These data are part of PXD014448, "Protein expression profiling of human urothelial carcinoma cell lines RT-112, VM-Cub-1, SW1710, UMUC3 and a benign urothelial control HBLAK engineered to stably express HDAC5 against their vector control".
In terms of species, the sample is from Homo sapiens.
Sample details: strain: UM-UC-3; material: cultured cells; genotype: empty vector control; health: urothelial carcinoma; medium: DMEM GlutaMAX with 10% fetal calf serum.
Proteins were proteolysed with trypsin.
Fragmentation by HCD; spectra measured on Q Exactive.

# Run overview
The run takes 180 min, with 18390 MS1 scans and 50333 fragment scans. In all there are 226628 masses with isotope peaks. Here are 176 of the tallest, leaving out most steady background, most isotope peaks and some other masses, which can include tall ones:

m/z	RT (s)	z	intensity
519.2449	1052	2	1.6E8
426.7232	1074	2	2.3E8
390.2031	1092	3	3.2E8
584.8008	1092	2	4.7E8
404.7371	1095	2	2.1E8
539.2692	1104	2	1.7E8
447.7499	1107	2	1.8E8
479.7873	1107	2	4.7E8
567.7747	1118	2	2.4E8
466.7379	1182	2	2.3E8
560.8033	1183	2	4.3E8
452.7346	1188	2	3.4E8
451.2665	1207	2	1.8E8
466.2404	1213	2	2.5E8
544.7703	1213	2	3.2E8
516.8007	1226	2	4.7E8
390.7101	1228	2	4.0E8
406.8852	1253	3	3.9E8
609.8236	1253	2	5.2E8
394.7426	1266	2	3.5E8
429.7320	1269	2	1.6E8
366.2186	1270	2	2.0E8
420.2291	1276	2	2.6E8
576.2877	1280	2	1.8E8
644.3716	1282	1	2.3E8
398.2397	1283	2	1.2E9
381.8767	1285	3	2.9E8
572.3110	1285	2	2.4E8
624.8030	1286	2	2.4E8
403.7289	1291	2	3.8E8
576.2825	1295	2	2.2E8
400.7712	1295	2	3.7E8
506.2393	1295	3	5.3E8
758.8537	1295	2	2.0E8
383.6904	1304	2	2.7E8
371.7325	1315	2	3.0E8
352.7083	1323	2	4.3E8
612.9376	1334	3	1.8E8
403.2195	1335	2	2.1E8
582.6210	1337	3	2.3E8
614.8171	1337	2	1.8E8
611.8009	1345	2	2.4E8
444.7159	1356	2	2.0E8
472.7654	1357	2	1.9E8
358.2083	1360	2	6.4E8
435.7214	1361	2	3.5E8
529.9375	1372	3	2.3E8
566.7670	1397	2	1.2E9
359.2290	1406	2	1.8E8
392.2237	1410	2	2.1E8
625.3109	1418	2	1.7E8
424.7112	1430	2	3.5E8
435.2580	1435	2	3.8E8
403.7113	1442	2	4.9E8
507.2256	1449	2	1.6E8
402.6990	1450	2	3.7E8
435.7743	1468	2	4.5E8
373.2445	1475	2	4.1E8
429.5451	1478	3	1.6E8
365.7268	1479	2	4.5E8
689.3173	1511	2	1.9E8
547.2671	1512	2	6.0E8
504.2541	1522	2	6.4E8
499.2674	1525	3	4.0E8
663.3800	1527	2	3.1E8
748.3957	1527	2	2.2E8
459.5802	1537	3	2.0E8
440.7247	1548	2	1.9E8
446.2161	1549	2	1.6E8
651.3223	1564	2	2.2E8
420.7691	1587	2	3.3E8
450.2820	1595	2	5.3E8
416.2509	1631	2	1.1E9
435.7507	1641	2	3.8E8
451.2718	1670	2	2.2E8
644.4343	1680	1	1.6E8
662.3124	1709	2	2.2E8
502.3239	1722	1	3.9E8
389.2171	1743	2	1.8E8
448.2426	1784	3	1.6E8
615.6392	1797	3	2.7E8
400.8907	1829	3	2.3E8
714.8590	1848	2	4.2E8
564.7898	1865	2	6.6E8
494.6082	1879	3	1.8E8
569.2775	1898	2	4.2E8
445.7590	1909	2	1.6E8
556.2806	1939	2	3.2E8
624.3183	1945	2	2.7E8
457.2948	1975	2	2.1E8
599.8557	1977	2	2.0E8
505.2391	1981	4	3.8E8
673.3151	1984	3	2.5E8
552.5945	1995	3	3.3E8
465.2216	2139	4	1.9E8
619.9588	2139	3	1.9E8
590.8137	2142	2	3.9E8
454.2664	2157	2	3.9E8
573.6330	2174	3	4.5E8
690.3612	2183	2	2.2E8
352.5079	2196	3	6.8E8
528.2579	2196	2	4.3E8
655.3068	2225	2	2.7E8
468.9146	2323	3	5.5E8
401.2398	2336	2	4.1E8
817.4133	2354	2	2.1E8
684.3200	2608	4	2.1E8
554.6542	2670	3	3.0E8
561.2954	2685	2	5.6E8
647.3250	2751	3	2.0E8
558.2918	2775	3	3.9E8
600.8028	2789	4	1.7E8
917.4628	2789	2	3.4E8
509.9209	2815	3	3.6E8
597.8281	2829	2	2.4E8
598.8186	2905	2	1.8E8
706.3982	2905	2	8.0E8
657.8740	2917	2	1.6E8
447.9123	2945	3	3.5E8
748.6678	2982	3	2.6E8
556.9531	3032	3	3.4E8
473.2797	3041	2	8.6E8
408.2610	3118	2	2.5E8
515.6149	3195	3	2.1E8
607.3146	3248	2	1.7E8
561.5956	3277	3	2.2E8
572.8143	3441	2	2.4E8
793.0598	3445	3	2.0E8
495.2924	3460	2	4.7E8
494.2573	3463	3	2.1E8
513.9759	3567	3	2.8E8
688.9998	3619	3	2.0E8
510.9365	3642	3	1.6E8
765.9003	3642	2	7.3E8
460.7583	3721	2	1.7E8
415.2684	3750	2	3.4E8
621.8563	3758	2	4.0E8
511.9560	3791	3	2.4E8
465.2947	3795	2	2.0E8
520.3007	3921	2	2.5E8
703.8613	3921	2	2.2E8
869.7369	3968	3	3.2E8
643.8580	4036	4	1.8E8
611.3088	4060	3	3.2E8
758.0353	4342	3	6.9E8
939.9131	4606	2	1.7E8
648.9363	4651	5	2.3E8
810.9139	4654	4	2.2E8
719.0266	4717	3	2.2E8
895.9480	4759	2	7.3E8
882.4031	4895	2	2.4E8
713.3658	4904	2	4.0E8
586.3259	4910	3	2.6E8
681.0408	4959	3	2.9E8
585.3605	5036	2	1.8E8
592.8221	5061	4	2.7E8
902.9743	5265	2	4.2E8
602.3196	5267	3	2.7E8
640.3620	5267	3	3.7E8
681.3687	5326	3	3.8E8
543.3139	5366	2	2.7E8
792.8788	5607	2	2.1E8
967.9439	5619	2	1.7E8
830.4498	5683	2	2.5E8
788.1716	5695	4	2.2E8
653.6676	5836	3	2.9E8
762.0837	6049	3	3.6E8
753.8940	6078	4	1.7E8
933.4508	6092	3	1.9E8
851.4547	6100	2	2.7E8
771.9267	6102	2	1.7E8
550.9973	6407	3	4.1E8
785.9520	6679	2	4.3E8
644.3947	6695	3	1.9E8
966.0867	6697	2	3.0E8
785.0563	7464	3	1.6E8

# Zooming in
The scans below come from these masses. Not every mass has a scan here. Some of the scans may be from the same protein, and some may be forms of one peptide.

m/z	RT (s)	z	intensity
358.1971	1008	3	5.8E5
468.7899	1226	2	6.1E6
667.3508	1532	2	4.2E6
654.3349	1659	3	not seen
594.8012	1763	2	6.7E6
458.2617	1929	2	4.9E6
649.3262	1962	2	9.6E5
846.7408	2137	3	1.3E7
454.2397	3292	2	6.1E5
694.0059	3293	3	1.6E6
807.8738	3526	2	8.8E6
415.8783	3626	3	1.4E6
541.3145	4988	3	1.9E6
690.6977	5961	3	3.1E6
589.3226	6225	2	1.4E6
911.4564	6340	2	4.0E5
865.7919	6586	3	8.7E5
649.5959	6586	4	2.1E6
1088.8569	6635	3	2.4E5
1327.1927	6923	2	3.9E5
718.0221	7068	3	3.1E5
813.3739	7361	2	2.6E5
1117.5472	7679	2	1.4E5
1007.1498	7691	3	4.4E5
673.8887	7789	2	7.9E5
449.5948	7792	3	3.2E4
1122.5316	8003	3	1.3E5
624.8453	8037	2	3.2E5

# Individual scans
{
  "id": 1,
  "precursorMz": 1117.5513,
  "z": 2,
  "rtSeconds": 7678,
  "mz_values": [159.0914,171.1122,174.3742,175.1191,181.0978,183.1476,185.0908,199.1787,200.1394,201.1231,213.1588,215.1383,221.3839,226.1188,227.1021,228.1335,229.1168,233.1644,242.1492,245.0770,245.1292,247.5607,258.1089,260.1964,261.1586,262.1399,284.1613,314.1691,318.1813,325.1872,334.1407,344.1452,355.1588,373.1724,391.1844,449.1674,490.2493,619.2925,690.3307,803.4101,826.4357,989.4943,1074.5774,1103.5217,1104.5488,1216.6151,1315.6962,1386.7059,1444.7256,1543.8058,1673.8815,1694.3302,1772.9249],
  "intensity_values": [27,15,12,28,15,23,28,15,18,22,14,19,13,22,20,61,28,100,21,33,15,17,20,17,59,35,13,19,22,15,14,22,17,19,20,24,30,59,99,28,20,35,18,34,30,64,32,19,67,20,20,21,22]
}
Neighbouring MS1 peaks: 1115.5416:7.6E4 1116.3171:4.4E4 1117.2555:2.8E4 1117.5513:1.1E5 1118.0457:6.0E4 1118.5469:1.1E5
Leading candidate: LFGEDEVEVLNWLAEVEDK
ID confidence: 99%
Not ruled out: none in contention
From: Isoform 2 of Microtubule-actin cross-linking factor 1, isoforms 1/2/3/4/5 (MACF1, Q9UPN3-2) (or a close relative)
Assignments: 233.1644 -> a2 | 690.3307 -> y6 | 1444.7256 -> y12 | 1216.6151 -> y10 | 228.1335 -> int LN | 261.1586 -> b2 | 619.2925 -> y5 | 989.4943 -> y8 | 262.1399 -> y2 | 1103.5217 -> y9 | 245.0770 -> int ED | 1315.6962 -> y11 | 490.2493 -> y4 | 229.1168 -> int EV | 803.4101 -> y7 | 159.0914 -> immonium W | 449.1674 -> int FGED | 344.1452 -> int DEV | 318.1813 -> b3 | 201.1231 -> int EV-CO | 391.1844 -> y3 | 1543.8058 -> y13 | 373.1724 -> y3-H2O | 314.1691 -> int LAE | 200.1394 -> int LN-CO | 213.1588 -> int VL | 334.1407 -> int FGE

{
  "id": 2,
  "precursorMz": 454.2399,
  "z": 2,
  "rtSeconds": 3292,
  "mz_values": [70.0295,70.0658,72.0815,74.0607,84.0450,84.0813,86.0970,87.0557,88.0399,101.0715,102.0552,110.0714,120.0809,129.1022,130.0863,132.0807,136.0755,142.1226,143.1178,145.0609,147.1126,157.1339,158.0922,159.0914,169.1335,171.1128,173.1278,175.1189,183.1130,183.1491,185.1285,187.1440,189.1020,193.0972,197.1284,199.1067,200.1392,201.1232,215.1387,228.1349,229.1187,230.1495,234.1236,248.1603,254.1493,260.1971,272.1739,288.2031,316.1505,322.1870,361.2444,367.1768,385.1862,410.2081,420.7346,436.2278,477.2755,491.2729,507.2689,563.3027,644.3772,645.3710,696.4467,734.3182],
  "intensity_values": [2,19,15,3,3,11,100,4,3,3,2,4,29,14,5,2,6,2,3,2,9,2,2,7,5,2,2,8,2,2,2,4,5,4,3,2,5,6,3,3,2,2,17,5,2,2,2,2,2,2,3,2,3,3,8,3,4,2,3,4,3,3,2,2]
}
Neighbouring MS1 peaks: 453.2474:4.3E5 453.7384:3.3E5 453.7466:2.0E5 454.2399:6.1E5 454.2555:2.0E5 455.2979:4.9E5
Leading candidate: SDITKDTK
ID confidence: 95%
Not ruled out: none in contention
From: Cancer-associated gene 1 protein (CAGE1, Q8TC20)
Assignments: 86.0970 -> immonium L/I | 129.1022 -> y1-H2O | 84.0813 -> immonium K-NH3 | 147.1126 -> y1 | 130.0863 -> y1-NH3 | 248.1603 -> y2 | 74.0607 -> immonium T | 88.0399 -> immonium D | 491.2729 -> y4 | 230.1495 -> y2-H2O | 316.1505 -> b3

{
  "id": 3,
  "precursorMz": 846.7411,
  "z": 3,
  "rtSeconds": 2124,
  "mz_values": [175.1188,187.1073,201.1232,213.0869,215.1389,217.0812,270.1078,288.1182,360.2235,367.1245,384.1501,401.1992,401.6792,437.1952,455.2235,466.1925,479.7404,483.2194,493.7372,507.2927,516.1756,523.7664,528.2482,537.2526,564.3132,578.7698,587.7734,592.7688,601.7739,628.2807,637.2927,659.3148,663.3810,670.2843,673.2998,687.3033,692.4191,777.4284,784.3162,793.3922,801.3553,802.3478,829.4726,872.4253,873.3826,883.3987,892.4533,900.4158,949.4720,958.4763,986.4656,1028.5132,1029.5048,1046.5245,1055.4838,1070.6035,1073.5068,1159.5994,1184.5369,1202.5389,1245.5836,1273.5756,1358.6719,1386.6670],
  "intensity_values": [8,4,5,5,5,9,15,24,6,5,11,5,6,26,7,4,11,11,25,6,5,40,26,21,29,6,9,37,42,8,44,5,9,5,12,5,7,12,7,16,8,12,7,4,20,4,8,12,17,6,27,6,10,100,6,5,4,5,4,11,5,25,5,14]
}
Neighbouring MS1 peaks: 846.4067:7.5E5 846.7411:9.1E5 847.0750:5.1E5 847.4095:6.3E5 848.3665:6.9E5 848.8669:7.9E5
Leading candidate: no confident match

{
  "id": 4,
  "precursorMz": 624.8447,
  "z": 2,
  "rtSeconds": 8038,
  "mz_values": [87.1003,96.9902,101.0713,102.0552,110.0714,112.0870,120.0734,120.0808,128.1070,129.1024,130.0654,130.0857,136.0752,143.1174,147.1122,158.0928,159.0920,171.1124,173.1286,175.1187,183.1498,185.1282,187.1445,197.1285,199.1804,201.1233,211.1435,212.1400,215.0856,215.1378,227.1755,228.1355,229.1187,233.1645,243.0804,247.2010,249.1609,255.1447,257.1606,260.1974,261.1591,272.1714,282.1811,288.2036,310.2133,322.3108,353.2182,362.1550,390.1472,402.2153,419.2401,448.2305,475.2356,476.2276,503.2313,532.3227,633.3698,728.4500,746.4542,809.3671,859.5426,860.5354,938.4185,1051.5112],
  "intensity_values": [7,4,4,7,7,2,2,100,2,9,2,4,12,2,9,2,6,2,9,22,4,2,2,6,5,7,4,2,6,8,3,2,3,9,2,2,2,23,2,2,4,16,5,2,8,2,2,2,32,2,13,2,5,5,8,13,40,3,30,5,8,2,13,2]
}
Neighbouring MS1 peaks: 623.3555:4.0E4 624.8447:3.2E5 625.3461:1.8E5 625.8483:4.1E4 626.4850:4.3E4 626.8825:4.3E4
Leading candidate: C[Pyro-carbamidomethyl]VFLLTLFPR
ID confidence: 75%
Not ruled out: none in contention
From: Serine/threonine-protein kinase ATR (ATR, Q13535), if the peptide is right
Assignments: 120.0808 -> immonium F | 633.3698 -> y5 | 390.1472 -> b3 | 746.4542 -> y6 | 255.1447 -> y2-NH3 | 175.1187 -> y1 | 272.1714 -> y2 | 532.3227 -> y4 | 419.2401 -> y3 | 233.1645 -> int FL-CO | 503.2313 -> b4 | 215.1378 -> int LT | 859.5426 -> y7 | 197.1285 -> int LT-H2O | 215.0856 -> a2 | 475.2356 -> a4 | 199.1804 -> int LL-CO | 261.1591 -> int FL | 728.4500 -> y6-H2O | 227.1755 -> int LL | 402.2153 -> y3-NH3 | 362.1550 -> a3 | 158.0928 -> y1-NH3 | 187.1445 -> int LT-CO | 243.0804 -> b2 | 112.0870 -> immonium R-NH3

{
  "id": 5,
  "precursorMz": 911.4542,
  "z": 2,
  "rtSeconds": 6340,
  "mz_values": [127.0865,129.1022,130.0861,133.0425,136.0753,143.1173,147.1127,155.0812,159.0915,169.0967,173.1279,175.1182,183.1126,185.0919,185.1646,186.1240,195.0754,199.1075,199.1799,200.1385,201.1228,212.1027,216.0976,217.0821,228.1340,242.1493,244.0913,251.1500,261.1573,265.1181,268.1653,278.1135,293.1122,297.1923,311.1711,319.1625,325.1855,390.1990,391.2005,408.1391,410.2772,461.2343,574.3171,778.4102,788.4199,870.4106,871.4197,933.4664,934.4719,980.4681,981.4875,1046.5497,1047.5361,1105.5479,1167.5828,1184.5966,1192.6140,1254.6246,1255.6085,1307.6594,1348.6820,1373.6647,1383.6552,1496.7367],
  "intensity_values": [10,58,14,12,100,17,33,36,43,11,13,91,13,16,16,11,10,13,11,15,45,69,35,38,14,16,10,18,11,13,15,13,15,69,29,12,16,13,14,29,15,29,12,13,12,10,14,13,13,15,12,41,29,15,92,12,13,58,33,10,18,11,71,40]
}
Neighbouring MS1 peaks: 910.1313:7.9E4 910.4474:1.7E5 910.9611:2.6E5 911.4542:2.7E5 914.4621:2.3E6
Leading candidate: LSQWDLVENYLAADGK
ID confidence: 99%
Not ruled out: none in contention
From: Serine/threonine-protein kinase ATR (ATR, Q13535)
Assignments: 136.0753 -> immonium Y | 129.1022 -> y1-H2O | 201.1228 -> b2 | 159.0915 -> immonium W | 147.1127 -> y1 | 461.2343 -> y5 | 311.1711 -> b3-H2O | 980.4681 -> y9 | 130.0861 -> y1-NH3 | 391.2005 -> int NYL | 390.1990 -> y4 | 173.1279 -> a2 | 183.1126 -> b2-H2O | 1192.6140 -> y11 | 319.1625 -> y3 | 574.3171 -> y6 | 186.1240 -> y2-H2O | 244.0913 -> int ADG | 1307.6594 -> y12

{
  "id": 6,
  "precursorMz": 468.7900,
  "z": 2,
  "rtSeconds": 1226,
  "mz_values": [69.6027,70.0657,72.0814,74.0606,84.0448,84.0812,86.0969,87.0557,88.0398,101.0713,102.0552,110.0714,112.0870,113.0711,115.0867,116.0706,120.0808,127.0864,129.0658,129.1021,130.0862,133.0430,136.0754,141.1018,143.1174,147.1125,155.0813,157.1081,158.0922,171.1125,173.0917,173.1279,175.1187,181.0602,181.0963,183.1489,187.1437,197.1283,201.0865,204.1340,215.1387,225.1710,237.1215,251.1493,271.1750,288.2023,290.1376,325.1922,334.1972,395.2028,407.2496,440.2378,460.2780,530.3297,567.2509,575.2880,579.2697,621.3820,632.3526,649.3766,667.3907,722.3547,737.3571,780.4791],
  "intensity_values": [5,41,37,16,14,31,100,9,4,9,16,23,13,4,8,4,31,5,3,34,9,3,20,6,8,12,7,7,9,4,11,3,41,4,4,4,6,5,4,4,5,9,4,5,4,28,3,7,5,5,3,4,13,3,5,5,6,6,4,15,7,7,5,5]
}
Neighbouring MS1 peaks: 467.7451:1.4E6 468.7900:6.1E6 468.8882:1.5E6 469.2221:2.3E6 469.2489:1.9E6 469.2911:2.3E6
Leading candidate: RIHLELR
ID confidence: 99%
Not ruled out: none in contention
From: Acidic leucine-rich nuclear phosphoprotein 32 family member A (ANP32A, P39687) (or a close relative)
Assignments: 86.0969 -> immonium L/I | 175.1187 -> y1 | 288.2023 -> y2 | 110.0714 -> immonium H | 102.0552 -> immonium E | 649.3766 -> b5 | 84.0448 -> immonium E-H2O | 460.2780 -> prec-NH3(2+) | 112.0870 -> immonium R-NH3 | 158.0922 -> y1-NH3 | 325.1922 -> b5(2+) | 157.1081 -> y1-H2O | 667.3907 -> y5 | 621.3820 -> a5 | 334.1972 -> y5(2+) | 780.4791 -> y6 | 632.3526 -> b5-NH3 | 271.1750 -> y2-NH3 | 407.2496 -> b3 | 530.3297 -> y4

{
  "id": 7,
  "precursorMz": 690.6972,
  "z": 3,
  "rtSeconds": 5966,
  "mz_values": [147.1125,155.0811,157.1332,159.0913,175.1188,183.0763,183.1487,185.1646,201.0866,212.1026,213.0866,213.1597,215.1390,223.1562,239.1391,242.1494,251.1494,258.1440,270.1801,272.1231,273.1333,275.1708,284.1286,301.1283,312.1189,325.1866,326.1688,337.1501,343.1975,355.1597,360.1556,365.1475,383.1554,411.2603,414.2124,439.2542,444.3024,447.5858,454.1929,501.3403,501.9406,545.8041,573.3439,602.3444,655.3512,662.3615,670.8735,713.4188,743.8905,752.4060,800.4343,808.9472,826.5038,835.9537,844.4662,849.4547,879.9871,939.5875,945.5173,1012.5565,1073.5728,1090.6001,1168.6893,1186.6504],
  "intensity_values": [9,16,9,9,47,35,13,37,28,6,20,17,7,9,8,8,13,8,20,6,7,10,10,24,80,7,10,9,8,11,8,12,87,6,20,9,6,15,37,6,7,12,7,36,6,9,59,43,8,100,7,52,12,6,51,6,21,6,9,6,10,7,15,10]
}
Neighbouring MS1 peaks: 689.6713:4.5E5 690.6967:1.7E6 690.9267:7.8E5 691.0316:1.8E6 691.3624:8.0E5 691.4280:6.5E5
Leading candidate: EAE[Dehydrated]AAIYHLQLFEELRR
ID confidence: 85%
Not ruled out: none in contention
From: Pyruvate kinase PKM (PKM, P14618)
Assignments: 752.4060 -> y11(2+) | 383.1554 -> b4 | 312.1189 -> b3 | 670.8735 -> y10(2+) | 808.9472 -> y12(2+) | 844.4662 -> y13(2+) | 175.1188 -> y1 | 454.1929 -> b5 | 602.3444 -> y9(2+) | 183.0763 -> b2-H2O | 201.0866 -> b2 | 301.1283 -> int YH | 879.9871 -> y14(2+) | 414.2124 -> int IYH | 251.1494 -> int HL | 365.1475 -> b4-H2O | 545.8041 -> y8(2+) | 355.1597 -> a4 | 1186.6504 -> y9-NH3 | 1073.5728 -> y8-NH3 | 662.3615 -> y10-NH3(2+) | 223.1562 -> int HL-CO | 945.5173 -> y7-NH3 | 743.8905 -> y11-NH3(2+) | 242.1494 -> int LQ | 273.1333 -> int YH-CO | 1090.6001 -> y8 | 800.4343 -> y12-NH3(2+) | 573.3439 -> y4 | 849.4547 -> y6 | 444.3024 -> y3 | 835.9537 -> y13-NH3(2+)

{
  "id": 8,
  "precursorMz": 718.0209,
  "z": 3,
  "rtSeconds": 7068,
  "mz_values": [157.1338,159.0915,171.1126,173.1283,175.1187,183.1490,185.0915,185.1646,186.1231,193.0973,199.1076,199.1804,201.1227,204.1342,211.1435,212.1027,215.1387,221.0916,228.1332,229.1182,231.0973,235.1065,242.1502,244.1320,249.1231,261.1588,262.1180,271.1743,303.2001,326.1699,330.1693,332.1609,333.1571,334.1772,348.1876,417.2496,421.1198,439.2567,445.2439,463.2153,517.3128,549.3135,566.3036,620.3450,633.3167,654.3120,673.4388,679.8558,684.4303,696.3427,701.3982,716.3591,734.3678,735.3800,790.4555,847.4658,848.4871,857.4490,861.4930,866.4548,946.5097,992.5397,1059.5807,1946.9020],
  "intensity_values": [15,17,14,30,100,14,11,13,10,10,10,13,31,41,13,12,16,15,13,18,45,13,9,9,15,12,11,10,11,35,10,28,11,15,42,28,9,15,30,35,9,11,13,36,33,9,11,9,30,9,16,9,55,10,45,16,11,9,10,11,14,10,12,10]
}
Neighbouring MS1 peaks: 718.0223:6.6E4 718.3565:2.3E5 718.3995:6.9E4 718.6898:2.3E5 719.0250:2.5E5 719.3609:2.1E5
Leading candidate: TEVNGFDPLFNAITGLN[Deamidated]GSGK
ID confidence: 90%
Not ruled out: none in contention
From: Structural maintenance of chromosomes protein 2 (SMC2, O95347)
Assignments: 734.3678 -> y8 | 231.0973 -> b2 | 348.1876 -> y4 | 204.1342 -> y2 | 463.2153 -> y5 | 326.1699 -> int DPL | 633.3167 -> y7 | 333.1571 -> int FNA | 186.1231 -> y2-H2O | 330.1693 -> b3 | 716.3591 -> y8-H2O

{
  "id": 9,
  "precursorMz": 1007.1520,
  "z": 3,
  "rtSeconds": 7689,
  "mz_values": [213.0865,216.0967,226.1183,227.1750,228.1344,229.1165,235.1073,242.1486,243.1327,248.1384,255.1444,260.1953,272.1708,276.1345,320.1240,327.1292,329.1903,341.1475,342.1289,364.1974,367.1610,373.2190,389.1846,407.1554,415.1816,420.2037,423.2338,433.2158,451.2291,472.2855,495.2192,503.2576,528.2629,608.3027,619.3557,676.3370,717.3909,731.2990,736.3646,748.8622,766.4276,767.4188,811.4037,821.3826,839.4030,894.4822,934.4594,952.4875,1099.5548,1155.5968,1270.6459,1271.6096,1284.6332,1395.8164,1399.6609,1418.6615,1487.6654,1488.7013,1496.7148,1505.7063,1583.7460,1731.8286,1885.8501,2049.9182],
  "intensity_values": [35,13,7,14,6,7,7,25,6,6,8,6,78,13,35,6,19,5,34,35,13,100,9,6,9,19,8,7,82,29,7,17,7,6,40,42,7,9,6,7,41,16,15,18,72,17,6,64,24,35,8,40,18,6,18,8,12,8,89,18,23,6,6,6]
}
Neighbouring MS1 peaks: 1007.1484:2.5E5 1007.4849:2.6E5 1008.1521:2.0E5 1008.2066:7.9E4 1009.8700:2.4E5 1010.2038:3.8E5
Leading candidate: unassigned

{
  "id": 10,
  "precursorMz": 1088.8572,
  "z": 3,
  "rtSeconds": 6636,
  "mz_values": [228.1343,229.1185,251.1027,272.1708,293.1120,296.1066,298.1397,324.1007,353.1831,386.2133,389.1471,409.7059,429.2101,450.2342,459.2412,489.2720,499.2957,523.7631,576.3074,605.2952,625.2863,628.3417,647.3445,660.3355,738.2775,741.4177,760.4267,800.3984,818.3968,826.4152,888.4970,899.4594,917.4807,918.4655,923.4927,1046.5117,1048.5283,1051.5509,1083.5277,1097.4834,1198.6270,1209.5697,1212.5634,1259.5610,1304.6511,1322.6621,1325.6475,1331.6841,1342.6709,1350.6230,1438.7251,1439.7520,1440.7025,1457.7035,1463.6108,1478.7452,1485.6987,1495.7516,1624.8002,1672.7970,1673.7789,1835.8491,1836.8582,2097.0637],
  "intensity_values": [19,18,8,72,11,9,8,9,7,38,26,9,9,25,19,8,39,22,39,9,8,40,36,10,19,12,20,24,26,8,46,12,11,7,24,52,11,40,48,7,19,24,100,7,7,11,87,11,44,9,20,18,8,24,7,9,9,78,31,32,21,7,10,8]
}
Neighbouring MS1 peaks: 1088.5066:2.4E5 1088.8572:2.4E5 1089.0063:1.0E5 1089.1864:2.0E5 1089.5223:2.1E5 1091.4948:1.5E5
Leading candidate: TLQEVLTMEYRLSQAC[Carbamidomethyl]MRGHDFHEGVR via the M+1 peak
ID confidence: 35%
Not ruled out: none in contention
From: 3-hydroxyisobutyryl-CoA hydrolase, mitochondrial (HIBCH, Q6NVY1), if the peptide is right
Assignments: 1209.5697 -> y10 | 899.4594 -> b8-NH3 | 605.2952 -> y10(2+)

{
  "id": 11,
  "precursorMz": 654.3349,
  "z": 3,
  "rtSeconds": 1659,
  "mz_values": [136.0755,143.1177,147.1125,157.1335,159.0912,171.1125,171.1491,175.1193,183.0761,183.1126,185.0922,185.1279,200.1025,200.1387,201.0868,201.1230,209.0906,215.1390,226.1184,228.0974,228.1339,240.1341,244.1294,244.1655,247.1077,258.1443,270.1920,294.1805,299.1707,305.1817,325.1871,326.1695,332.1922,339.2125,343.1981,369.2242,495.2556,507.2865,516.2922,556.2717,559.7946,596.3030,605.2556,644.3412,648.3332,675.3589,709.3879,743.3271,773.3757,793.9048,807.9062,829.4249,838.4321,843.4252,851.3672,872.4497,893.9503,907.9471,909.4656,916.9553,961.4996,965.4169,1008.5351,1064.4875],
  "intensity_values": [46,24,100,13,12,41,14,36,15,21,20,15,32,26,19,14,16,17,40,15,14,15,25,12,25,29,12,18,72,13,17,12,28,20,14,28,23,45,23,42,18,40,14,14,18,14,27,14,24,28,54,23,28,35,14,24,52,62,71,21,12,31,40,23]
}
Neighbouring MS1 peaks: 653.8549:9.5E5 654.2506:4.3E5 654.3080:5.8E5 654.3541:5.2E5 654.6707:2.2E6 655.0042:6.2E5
Leading candidate: SSALREEVQSLREEAEK
ID confidence: 90%
Not ruled out: none in contention
From: Nuclear mitotic apparatus protein 1 (NUMA1, Q14980)
Assignments: 147.1125 -> y1 | 907.9471 -> b16(2+) | 807.9062 -> b14(2+) | 843.4252 -> b15(2+) | 258.1443 -> y2-H2O | 872.4497 -> b8 | 773.3757 -> b7 | 648.3332 -> prec-H2O(3+) | 228.0974 -> b3-H2O | 644.3412 -> b6 | 961.4996 -> y8
Likely interfering peptide: VAQVAEITYGQK (2+, m/z 653.85): 171.1125 -> b2 | 299.1707 -> b3 | 332.1922 -> y3 | 495.2556 -> y4 | 596.3030 -> y5 | 709.3879 -> y6 | 838.4321 -> y7 | 909.4656 -> y8 | 1008.5351 -> y9

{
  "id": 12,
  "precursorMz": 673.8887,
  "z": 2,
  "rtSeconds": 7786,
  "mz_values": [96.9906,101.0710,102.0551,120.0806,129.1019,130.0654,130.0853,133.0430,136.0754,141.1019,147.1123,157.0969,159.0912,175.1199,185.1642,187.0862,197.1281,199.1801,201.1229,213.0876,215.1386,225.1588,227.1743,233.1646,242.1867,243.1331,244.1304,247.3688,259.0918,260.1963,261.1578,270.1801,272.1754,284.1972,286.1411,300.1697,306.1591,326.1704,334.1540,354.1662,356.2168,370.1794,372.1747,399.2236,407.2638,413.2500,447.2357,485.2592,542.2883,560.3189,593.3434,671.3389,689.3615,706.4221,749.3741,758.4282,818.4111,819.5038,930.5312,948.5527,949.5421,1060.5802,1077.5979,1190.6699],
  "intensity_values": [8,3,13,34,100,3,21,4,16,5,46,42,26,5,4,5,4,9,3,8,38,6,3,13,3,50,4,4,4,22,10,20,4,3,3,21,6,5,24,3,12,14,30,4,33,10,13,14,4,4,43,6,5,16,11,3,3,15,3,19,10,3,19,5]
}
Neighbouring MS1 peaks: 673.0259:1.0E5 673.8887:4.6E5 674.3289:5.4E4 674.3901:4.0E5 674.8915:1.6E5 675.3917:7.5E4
Leading candidate: GVLEELLWFIK
ID confidence: 99%
Not ruled out: none in contention
From: Thymidylate synthase (TYMS, P04818)
Assignments: 129.1019 -> a2 | 243.1331 -> int LE | 147.1123 -> y1 | 593.3434 -> y4 | 157.0969 -> b2 | 215.1386 -> int LE-CO | 120.0806 -> immonium F | 407.2638 -> y3 | 372.1747 -> int LEE | 159.0912 -> immonium W | 334.1540 -> int WF | 260.1963 -> y2 | 130.0853 -> y1-NH3 | 300.1697 -> int LW | 270.1801 -> b3 | 948.5527 -> y7 | 1077.5979 -> y8 | 706.4221 -> y5 | 819.5038 -> y6 | 485.2592 -> int LEEL | 233.1646 -> int FI-CO | 447.2357 -> int LWF | 102.0551 -> immonium E | 356.2168 -> int ELL | 413.2500 -> int LLW | 261.1578 -> int FI | 199.1801 -> int LL-CO | 306.1591 -> int WF-CO | 1190.6699 -> y9 | 259.0918 -> int EE | 560.3189 -> int LLWF | 272.1754 -> int LW-CO | 399.2236 -> b4 | 242.1867 -> a3 | 227.1743 -> int LL | 354.1662 -> int LEE-H2O

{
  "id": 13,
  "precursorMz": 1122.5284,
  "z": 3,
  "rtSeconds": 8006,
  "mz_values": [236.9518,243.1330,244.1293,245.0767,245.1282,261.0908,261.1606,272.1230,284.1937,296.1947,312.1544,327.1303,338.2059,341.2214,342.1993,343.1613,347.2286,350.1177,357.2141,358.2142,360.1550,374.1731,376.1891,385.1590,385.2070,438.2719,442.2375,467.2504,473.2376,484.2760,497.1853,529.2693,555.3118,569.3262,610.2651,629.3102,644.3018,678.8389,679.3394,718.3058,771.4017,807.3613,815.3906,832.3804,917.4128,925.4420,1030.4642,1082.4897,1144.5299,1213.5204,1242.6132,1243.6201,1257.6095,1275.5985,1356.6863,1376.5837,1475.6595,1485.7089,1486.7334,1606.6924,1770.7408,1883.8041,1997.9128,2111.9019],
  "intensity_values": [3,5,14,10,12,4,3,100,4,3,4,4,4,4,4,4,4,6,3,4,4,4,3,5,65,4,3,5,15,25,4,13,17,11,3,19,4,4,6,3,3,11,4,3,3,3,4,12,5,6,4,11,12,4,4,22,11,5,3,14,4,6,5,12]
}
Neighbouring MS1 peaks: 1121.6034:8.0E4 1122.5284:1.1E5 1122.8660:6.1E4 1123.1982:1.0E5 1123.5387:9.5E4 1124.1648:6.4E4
Leading candidate: [Carbamidomethyl]-VDIVAINDPFIDLNYMVYMFQYDSTHGK
ID confidence: 75%
Not ruled out: none in contention
From: Glyceraldehyde-3-phosphate dehydrogenase (GAPDH, P04406), if the peptide is right
Assignments: 272.1230 -> b2 | 385.2070 -> b3 | 484.2760 -> b4 | 1376.5837 -> y11 | 555.3118 -> b5 | 473.2376 -> int DPFI | 1606.6924 -> y13 | 244.1293 -> a2 | 529.2693 -> y5 | 1082.4897 -> y9 | 2111.9019 -> y17 | 245.1282 -> int PF | 807.3613 -> y7 | 1475.6595 -> y12 | 1883.8041 -> y15 | 1213.5204 -> y10 | 343.1613 -> int IND | 342.1993 -> int IDL | 327.1303 -> int NDP | 360.1550 -> int DPF | 358.2142 -> int PFI | 284.1937 -> int IVA | 644.3018 -> y6 | 442.2375 -> y4 | 261.1606 -> int FI | 917.4128 -> y8-H2O | 357.2141 -> a3

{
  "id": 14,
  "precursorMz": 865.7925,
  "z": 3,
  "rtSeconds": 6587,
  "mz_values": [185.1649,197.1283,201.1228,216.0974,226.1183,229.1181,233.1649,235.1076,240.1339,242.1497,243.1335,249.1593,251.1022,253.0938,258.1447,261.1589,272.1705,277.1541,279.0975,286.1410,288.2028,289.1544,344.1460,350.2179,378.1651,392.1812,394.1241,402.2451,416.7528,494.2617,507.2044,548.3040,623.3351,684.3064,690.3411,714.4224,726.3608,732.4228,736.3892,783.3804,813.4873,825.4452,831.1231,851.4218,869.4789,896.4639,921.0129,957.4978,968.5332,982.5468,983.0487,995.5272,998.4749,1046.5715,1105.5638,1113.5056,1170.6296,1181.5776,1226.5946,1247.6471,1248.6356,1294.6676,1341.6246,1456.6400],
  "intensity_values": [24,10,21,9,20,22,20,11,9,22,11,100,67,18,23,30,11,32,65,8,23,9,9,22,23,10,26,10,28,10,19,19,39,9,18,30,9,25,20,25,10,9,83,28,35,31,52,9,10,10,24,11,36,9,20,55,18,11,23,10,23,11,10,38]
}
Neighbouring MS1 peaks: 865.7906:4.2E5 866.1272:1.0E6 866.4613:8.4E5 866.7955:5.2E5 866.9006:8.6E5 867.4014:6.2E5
Leading candidate: VIHDNFGIVEGLMTTVHAITATQK
ID confidence: 99%
Not ruled out: none in contention
From: Glyceraldehyde-3-phosphate dehydrogenase (GAPDH, P04406)
Assignments: 869.4789 -> y8 | 896.4639 -> b8 | 714.4224 -> y7-H2O | 783.3804 -> b7 | 732.4228 -> y7 | 185.1649 -> a2 | 1248.6356 -> y23(2+) | 258.1447 -> y2-NH3 | 350.2179 -> b3 | 736.3892 -> y14(2+) | 548.3040 -> y5 | 1170.6296 -> y11 | 1294.6676 -> b12 | 1181.5776 -> b11 | 995.5272 -> b9 | 968.5332 -> y9 | 726.3608 -> b6 | 286.1410 -> int VEG

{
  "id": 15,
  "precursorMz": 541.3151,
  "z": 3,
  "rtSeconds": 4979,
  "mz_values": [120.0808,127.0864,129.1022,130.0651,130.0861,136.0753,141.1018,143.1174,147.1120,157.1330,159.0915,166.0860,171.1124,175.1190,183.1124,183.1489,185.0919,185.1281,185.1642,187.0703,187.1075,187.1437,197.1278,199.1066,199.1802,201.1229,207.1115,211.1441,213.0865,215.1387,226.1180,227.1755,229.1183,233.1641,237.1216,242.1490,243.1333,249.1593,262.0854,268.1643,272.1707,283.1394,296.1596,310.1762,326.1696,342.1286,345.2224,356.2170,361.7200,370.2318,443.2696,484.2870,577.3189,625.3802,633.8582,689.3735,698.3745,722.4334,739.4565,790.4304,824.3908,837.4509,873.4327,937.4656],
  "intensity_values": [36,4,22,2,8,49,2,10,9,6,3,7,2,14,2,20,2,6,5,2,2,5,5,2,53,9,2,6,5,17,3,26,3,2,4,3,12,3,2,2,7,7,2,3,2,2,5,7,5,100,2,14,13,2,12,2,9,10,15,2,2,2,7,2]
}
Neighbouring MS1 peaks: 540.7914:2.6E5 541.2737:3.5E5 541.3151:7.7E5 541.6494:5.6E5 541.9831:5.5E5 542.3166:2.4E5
Leading candidate: LLELADIDPTLRPR
ID confidence: 99%
Not ruled out: none in contention
From: Dimethyladenosine transferase 1, mitochondrial (TFB1M, Q8WVM0)
Assignments: 370.2318 -> y6(2+) | 199.1802 -> a2 | 227.1755 -> b2 | 215.1387 -> int TL | 739.4565 -> y6 | 484.2870 -> y8(2+) | 175.1190 -> y1 | 577.3189 -> y10(2+) | 633.8582 -> y11(2+) | 243.1333 -> int LE | 722.4334 -> y6-NH3 | 698.3745 -> y12(2+) | 201.1229 -> int DI-CO | 356.2170 -> b3 | 272.1707 -> y2 | 157.1330 -> int LA-CO | 185.1281 -> int LA | 197.1278 -> int TL-H2O | 187.1437 -> int TL-CO | 361.7200 -> y6-NH3(2+) | 213.0865 -> int DP | 229.1183 -> int DI | 185.0919 -> int DP-CO | 326.1696 -> int IDP | 171.1124 -> int PT-CO | 689.3735 -> y12-H2O(2+) | 837.4509 -> y7-NH3 | 199.1066 -> int PT | 187.0703 -> int AD | 625.3802 -> y5-NH3

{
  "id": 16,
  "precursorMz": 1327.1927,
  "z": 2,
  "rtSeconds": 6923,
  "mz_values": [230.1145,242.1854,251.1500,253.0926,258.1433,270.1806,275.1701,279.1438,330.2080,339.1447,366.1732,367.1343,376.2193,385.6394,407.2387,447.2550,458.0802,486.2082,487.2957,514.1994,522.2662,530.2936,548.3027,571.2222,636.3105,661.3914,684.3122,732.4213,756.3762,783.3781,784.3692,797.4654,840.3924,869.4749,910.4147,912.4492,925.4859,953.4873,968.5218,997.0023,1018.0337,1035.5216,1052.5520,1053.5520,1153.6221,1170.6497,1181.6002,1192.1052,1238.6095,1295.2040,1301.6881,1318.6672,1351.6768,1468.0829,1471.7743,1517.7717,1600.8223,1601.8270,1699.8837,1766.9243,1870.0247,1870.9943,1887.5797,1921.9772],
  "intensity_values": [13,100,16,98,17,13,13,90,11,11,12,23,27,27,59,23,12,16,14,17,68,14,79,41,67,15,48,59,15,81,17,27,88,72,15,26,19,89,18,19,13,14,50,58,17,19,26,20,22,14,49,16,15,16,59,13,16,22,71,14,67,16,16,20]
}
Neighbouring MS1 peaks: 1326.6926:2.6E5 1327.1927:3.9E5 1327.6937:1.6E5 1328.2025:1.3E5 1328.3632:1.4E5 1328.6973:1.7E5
Leading candidate: none found

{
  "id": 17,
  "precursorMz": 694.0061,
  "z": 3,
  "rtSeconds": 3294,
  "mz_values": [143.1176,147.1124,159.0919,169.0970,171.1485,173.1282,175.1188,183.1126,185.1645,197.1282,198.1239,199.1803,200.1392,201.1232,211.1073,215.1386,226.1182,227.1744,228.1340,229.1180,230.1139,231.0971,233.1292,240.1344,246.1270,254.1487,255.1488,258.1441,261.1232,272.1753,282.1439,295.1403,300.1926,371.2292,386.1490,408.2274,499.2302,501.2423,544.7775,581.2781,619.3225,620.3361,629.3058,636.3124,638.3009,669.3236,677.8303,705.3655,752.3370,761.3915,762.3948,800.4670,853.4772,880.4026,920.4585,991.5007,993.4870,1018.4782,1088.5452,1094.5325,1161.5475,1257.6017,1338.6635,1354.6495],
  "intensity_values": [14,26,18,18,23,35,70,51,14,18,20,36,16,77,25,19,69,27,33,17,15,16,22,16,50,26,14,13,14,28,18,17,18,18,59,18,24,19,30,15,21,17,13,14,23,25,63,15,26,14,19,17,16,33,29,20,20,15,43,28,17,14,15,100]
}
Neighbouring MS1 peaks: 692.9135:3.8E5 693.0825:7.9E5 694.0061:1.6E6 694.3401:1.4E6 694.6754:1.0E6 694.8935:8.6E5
Leading candidate: LNPQC[Carbamidomethyl]IPYTLQNHYYR
ID confidence: 99%
Not ruled out: none in contention
From: Poly(A)-specific ribonuclease PARN (PARN, O95453)
Assignments: 1354.6495 -> y10 | 175.1188 -> y1 | 677.8303 -> y10(2+) | 386.1490 -> int PQC[Carbamidomethyl] | 880.4026 -> y6 | 228.1340 -> b2 | 1094.5325 -> y8 | 752.3370 -> y5 | 211.1073 -> b2-NH3 | 669.3236 -> y10-NH3(2+) | 499.2302 -> int PQC[Carbamidomethyl]I | 638.3009 -> y4 | 993.4870 -> y7 | 501.2423 -> y3 | 200.1392 -> a2 | 1257.6017 -> y9 | 629.3058 -> y9(2+)

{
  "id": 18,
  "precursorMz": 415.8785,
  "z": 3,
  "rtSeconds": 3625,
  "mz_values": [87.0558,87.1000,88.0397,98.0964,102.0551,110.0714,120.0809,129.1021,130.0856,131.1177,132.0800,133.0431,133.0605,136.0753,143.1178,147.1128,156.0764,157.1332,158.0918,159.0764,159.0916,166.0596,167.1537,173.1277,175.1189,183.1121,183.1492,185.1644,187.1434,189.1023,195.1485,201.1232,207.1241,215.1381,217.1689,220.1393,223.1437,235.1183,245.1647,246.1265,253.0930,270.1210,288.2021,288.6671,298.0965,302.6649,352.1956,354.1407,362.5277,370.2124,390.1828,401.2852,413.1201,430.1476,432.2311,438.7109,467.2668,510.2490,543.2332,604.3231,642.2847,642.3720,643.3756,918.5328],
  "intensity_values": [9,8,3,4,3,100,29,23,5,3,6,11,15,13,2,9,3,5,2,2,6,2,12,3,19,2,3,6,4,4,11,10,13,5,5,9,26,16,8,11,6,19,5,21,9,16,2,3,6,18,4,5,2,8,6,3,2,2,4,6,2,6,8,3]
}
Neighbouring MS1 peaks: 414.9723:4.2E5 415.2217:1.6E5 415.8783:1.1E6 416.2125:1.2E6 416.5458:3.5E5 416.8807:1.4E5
Leading candidate: QAAVDIC[Carbamidomethyl]AELR
ID confidence: 80%
Not ruled out: none in contention
From: Mitochondrial dynamics protein MIEF1 (MIEF1, Q9NQG6), if the peptide is right
Assignments: 175.1189 -> y1 | 370.2124 -> b4 | 133.0431 -> immonium C(cam) | 288.2021 -> y2 | 88.0397 -> immonium D | 438.7109 -> y7(2+) | 102.0551 -> immonium E | 352.1956 -> b4-H2O | 158.0918 -> y1-NH3

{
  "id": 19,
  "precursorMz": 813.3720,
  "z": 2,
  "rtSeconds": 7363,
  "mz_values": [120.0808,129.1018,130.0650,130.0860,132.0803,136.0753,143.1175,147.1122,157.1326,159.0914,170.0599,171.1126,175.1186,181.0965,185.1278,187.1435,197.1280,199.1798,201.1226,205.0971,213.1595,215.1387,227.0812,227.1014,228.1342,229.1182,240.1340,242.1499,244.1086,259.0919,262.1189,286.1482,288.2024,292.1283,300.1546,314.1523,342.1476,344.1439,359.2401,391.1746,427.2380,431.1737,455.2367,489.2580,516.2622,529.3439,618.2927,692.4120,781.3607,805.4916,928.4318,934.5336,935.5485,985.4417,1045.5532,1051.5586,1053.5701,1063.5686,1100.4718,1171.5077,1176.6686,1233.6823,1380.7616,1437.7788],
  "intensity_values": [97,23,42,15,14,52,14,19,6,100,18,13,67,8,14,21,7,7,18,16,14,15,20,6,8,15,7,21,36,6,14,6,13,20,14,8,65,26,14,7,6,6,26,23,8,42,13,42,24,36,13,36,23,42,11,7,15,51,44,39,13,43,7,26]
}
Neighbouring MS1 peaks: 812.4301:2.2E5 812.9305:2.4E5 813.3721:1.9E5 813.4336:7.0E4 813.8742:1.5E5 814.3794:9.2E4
Leading candidate: C[Pyro-carbamidomethyl]VVLADGFYEWQR
ID confidence: 70%
Not ruled out: none in contention
From: Abasic site processing protein HMCES (HMCES, Q96FZ2), if the peptide is right
Assignments: 159.0914 -> immonium W | 120.0808 -> immonium F | 175.1186 -> y1 | 342.1476 -> b3 | 136.0753 -> immonium Y | 1100.4718 -> y8 | 985.4417 -> y7 | 1171.5077 -> y9 | 455.2367 -> b4 | 781.3607 -> y5 | 489.2580 -> y3 | 205.0971 -> int GF | 185.1278 -> int LA | 300.1546 -> int LAD | 213.1595 -> int VL | 618.2927 -> y4 | 928.4318 -> y6 | 314.1523 -> a3 | 427.2380 -> a4 | 157.1326 -> int LA-CO | 286.1482 -> y2-NH3

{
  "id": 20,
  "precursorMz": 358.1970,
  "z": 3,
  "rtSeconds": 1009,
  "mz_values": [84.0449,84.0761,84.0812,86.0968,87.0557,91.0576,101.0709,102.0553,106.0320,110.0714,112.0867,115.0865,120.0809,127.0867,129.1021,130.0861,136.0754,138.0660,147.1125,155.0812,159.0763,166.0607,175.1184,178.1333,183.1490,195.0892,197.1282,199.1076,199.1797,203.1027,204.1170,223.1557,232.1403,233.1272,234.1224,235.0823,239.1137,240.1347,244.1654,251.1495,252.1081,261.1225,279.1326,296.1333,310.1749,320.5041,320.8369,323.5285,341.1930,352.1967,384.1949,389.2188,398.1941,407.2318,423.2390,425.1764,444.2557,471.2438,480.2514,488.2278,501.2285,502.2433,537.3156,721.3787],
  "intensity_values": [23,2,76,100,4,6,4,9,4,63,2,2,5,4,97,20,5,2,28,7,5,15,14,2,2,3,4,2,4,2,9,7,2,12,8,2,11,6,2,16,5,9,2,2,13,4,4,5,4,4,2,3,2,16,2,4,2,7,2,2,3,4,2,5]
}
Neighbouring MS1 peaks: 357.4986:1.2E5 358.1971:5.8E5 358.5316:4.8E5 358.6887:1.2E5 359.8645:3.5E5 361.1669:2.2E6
Leading candidate: unassigned

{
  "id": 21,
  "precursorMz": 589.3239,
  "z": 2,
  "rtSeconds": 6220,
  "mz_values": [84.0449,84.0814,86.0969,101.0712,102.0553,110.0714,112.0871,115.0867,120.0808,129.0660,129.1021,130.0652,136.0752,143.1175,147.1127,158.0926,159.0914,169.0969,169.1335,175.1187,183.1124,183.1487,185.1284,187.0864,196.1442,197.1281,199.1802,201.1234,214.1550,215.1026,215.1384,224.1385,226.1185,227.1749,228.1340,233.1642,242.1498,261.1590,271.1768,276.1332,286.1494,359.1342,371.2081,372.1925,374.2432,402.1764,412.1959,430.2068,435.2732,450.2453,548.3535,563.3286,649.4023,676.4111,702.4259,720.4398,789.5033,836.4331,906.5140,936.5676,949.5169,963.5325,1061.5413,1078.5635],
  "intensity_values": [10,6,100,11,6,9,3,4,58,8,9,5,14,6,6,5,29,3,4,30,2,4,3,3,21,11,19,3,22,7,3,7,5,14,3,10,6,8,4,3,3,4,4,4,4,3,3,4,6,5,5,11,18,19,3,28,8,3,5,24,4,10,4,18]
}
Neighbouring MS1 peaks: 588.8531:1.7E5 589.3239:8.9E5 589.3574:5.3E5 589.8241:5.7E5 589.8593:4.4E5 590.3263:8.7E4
Leading candidate: VDRESRFLR
ID confidence: 98%
Not ruled out: none in contention
From: Isoform 2 of WD repeat and SOCS box-containing protein 2 (WSB2, Q9NYS7-2)
Assignments: 86.0969 -> immonium L/I | 120.0808 -> immonium F | 175.1187 -> y1 | 1078.5635 -> y8 | 963.5325 -> y7 | 84.0449 -> immonium E-H2O | 215.1026 -> b2 | 102.0553 -> immonium E | 435.2732 -> y3 | 158.0926 -> y1-NH3 | 371.2081 -> b3 | 1061.5413 -> y8-NH3 | 372.1925 -> b6(2+) | 271.1768 -> y2-NH3 | 112.0871 -> immonium R-NH3
Likely interfering peptide: QIFILLFQR (2+, m/z 589.36): 242.1498 -> b2 | 450.2453 -> y3 | 563.3286 -> y4 | 676.4111 -> y5 | 936.5676 -> y7

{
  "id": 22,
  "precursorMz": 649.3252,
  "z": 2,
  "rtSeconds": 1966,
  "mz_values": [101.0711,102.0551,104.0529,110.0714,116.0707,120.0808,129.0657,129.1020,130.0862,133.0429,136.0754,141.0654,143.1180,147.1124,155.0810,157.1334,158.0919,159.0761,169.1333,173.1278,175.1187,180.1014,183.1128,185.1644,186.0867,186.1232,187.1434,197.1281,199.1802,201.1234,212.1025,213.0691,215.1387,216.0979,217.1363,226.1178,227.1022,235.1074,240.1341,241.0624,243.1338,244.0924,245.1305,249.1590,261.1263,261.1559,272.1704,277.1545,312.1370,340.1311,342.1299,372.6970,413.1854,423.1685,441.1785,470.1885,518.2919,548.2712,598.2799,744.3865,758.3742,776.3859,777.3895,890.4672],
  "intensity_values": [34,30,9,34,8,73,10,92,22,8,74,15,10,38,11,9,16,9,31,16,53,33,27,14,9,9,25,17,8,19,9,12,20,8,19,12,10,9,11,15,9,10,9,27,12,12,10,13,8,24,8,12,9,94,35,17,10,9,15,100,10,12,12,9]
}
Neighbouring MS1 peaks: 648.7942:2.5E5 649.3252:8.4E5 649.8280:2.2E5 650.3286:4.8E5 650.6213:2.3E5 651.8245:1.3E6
Leading candidate: C[Pyro-carbamidomethyl]PVTIPEDQKK
ID confidence: 75%
Not ruled out: none in contention
From: Poly(A)-specific ribonuclease PARN (PARN, O95453), if the peptide is right
Assignments: 744.3865 -> y6 | 423.1685 -> b4-H2O | 129.1020 -> y1-H2O | 147.1124 -> y1 | 441.1785 -> b4 | 101.0711 -> immonium Q | 102.0551 -> immonium E | 340.1311 -> b3 | 130.0862 -> y1-NH3 | 470.1885 -> int PEDQ | 598.2799 -> int PEDQK | 241.0624 -> b2 | 213.0691 -> a2 | 372.6970 -> y6(2+) | 518.2919 -> y4 | 413.1854 -> a4 | 342.1299 -> int PED | 312.1370 -> a3

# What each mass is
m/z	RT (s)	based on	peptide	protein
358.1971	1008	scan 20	no label	-
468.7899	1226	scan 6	RIHLELR	ANP32A (or a close relative)
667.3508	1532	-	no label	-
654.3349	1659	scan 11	SSALREEVQSLREEAEK	NUMA1
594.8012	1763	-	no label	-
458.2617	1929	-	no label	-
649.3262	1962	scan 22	C[Pyro-carbamidomethyl]PVTIPEDQKK (uncertain)	PARN, if the peptide is right
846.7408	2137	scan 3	no label	-
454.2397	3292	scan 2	SDITKDTK	CAGE1
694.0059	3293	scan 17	LNPQC[Carbamidomethyl]IPYTLQNHYYR	PARN
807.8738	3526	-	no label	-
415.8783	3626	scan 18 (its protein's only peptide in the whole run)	QAAVDIC[Carbamidomethyl]AELR (uncertain)	MIEF1, if the peptide is right (rests on one peptide)
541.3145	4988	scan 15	LLELADIDPTLRPR	TFB1M
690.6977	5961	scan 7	EAE[Dehydrated]AAIYHLQLFEELRR	PKM
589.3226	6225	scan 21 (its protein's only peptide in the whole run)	VDRESRFLR	WSB2 (rests on one peptide)
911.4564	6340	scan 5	LSQWDLVENYLAADGK	ATR
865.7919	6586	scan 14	VIHDNFGIVEGLMTTVHAITATQK	GAPDH
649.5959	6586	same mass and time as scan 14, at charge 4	VIHDNFGIVEGLMTTVHAITATQK	GAPDH
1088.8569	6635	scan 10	TLQEVLTMEYRLSQAC[Carbamidomethyl]MRGHDFHEGVR via the M+1 peak (only a guess)	HIBCH, if the peptide is right
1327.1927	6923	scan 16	no label	-
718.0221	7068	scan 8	TEVNGFDPLFNAITGLN[Deamidated]GSGK	SMC2
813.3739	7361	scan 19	C[Pyro-carbamidomethyl]VVLADGFYEWQR (uncertain)	HMCES, if the peptide is right
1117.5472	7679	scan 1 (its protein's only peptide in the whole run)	LFGEDEVEVLNWLAEVEDK	MACF1 (or a close relative) (rests on one peptide)
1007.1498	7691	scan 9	no label	-
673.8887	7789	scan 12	GVLEELLWFIK	TYMS
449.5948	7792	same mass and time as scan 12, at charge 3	GVLEELLWFIK	TYMS
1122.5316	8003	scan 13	[Carbamidomethyl]-VDIVAINDPFIDLNYMVYMFQYDSTHGK (uncertain)	GAPDH, if the peptide is right
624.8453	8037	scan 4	C[Pyro-carbamidomethyl]VFLLTLFPR (uncertain)	ATR, if the peptide is right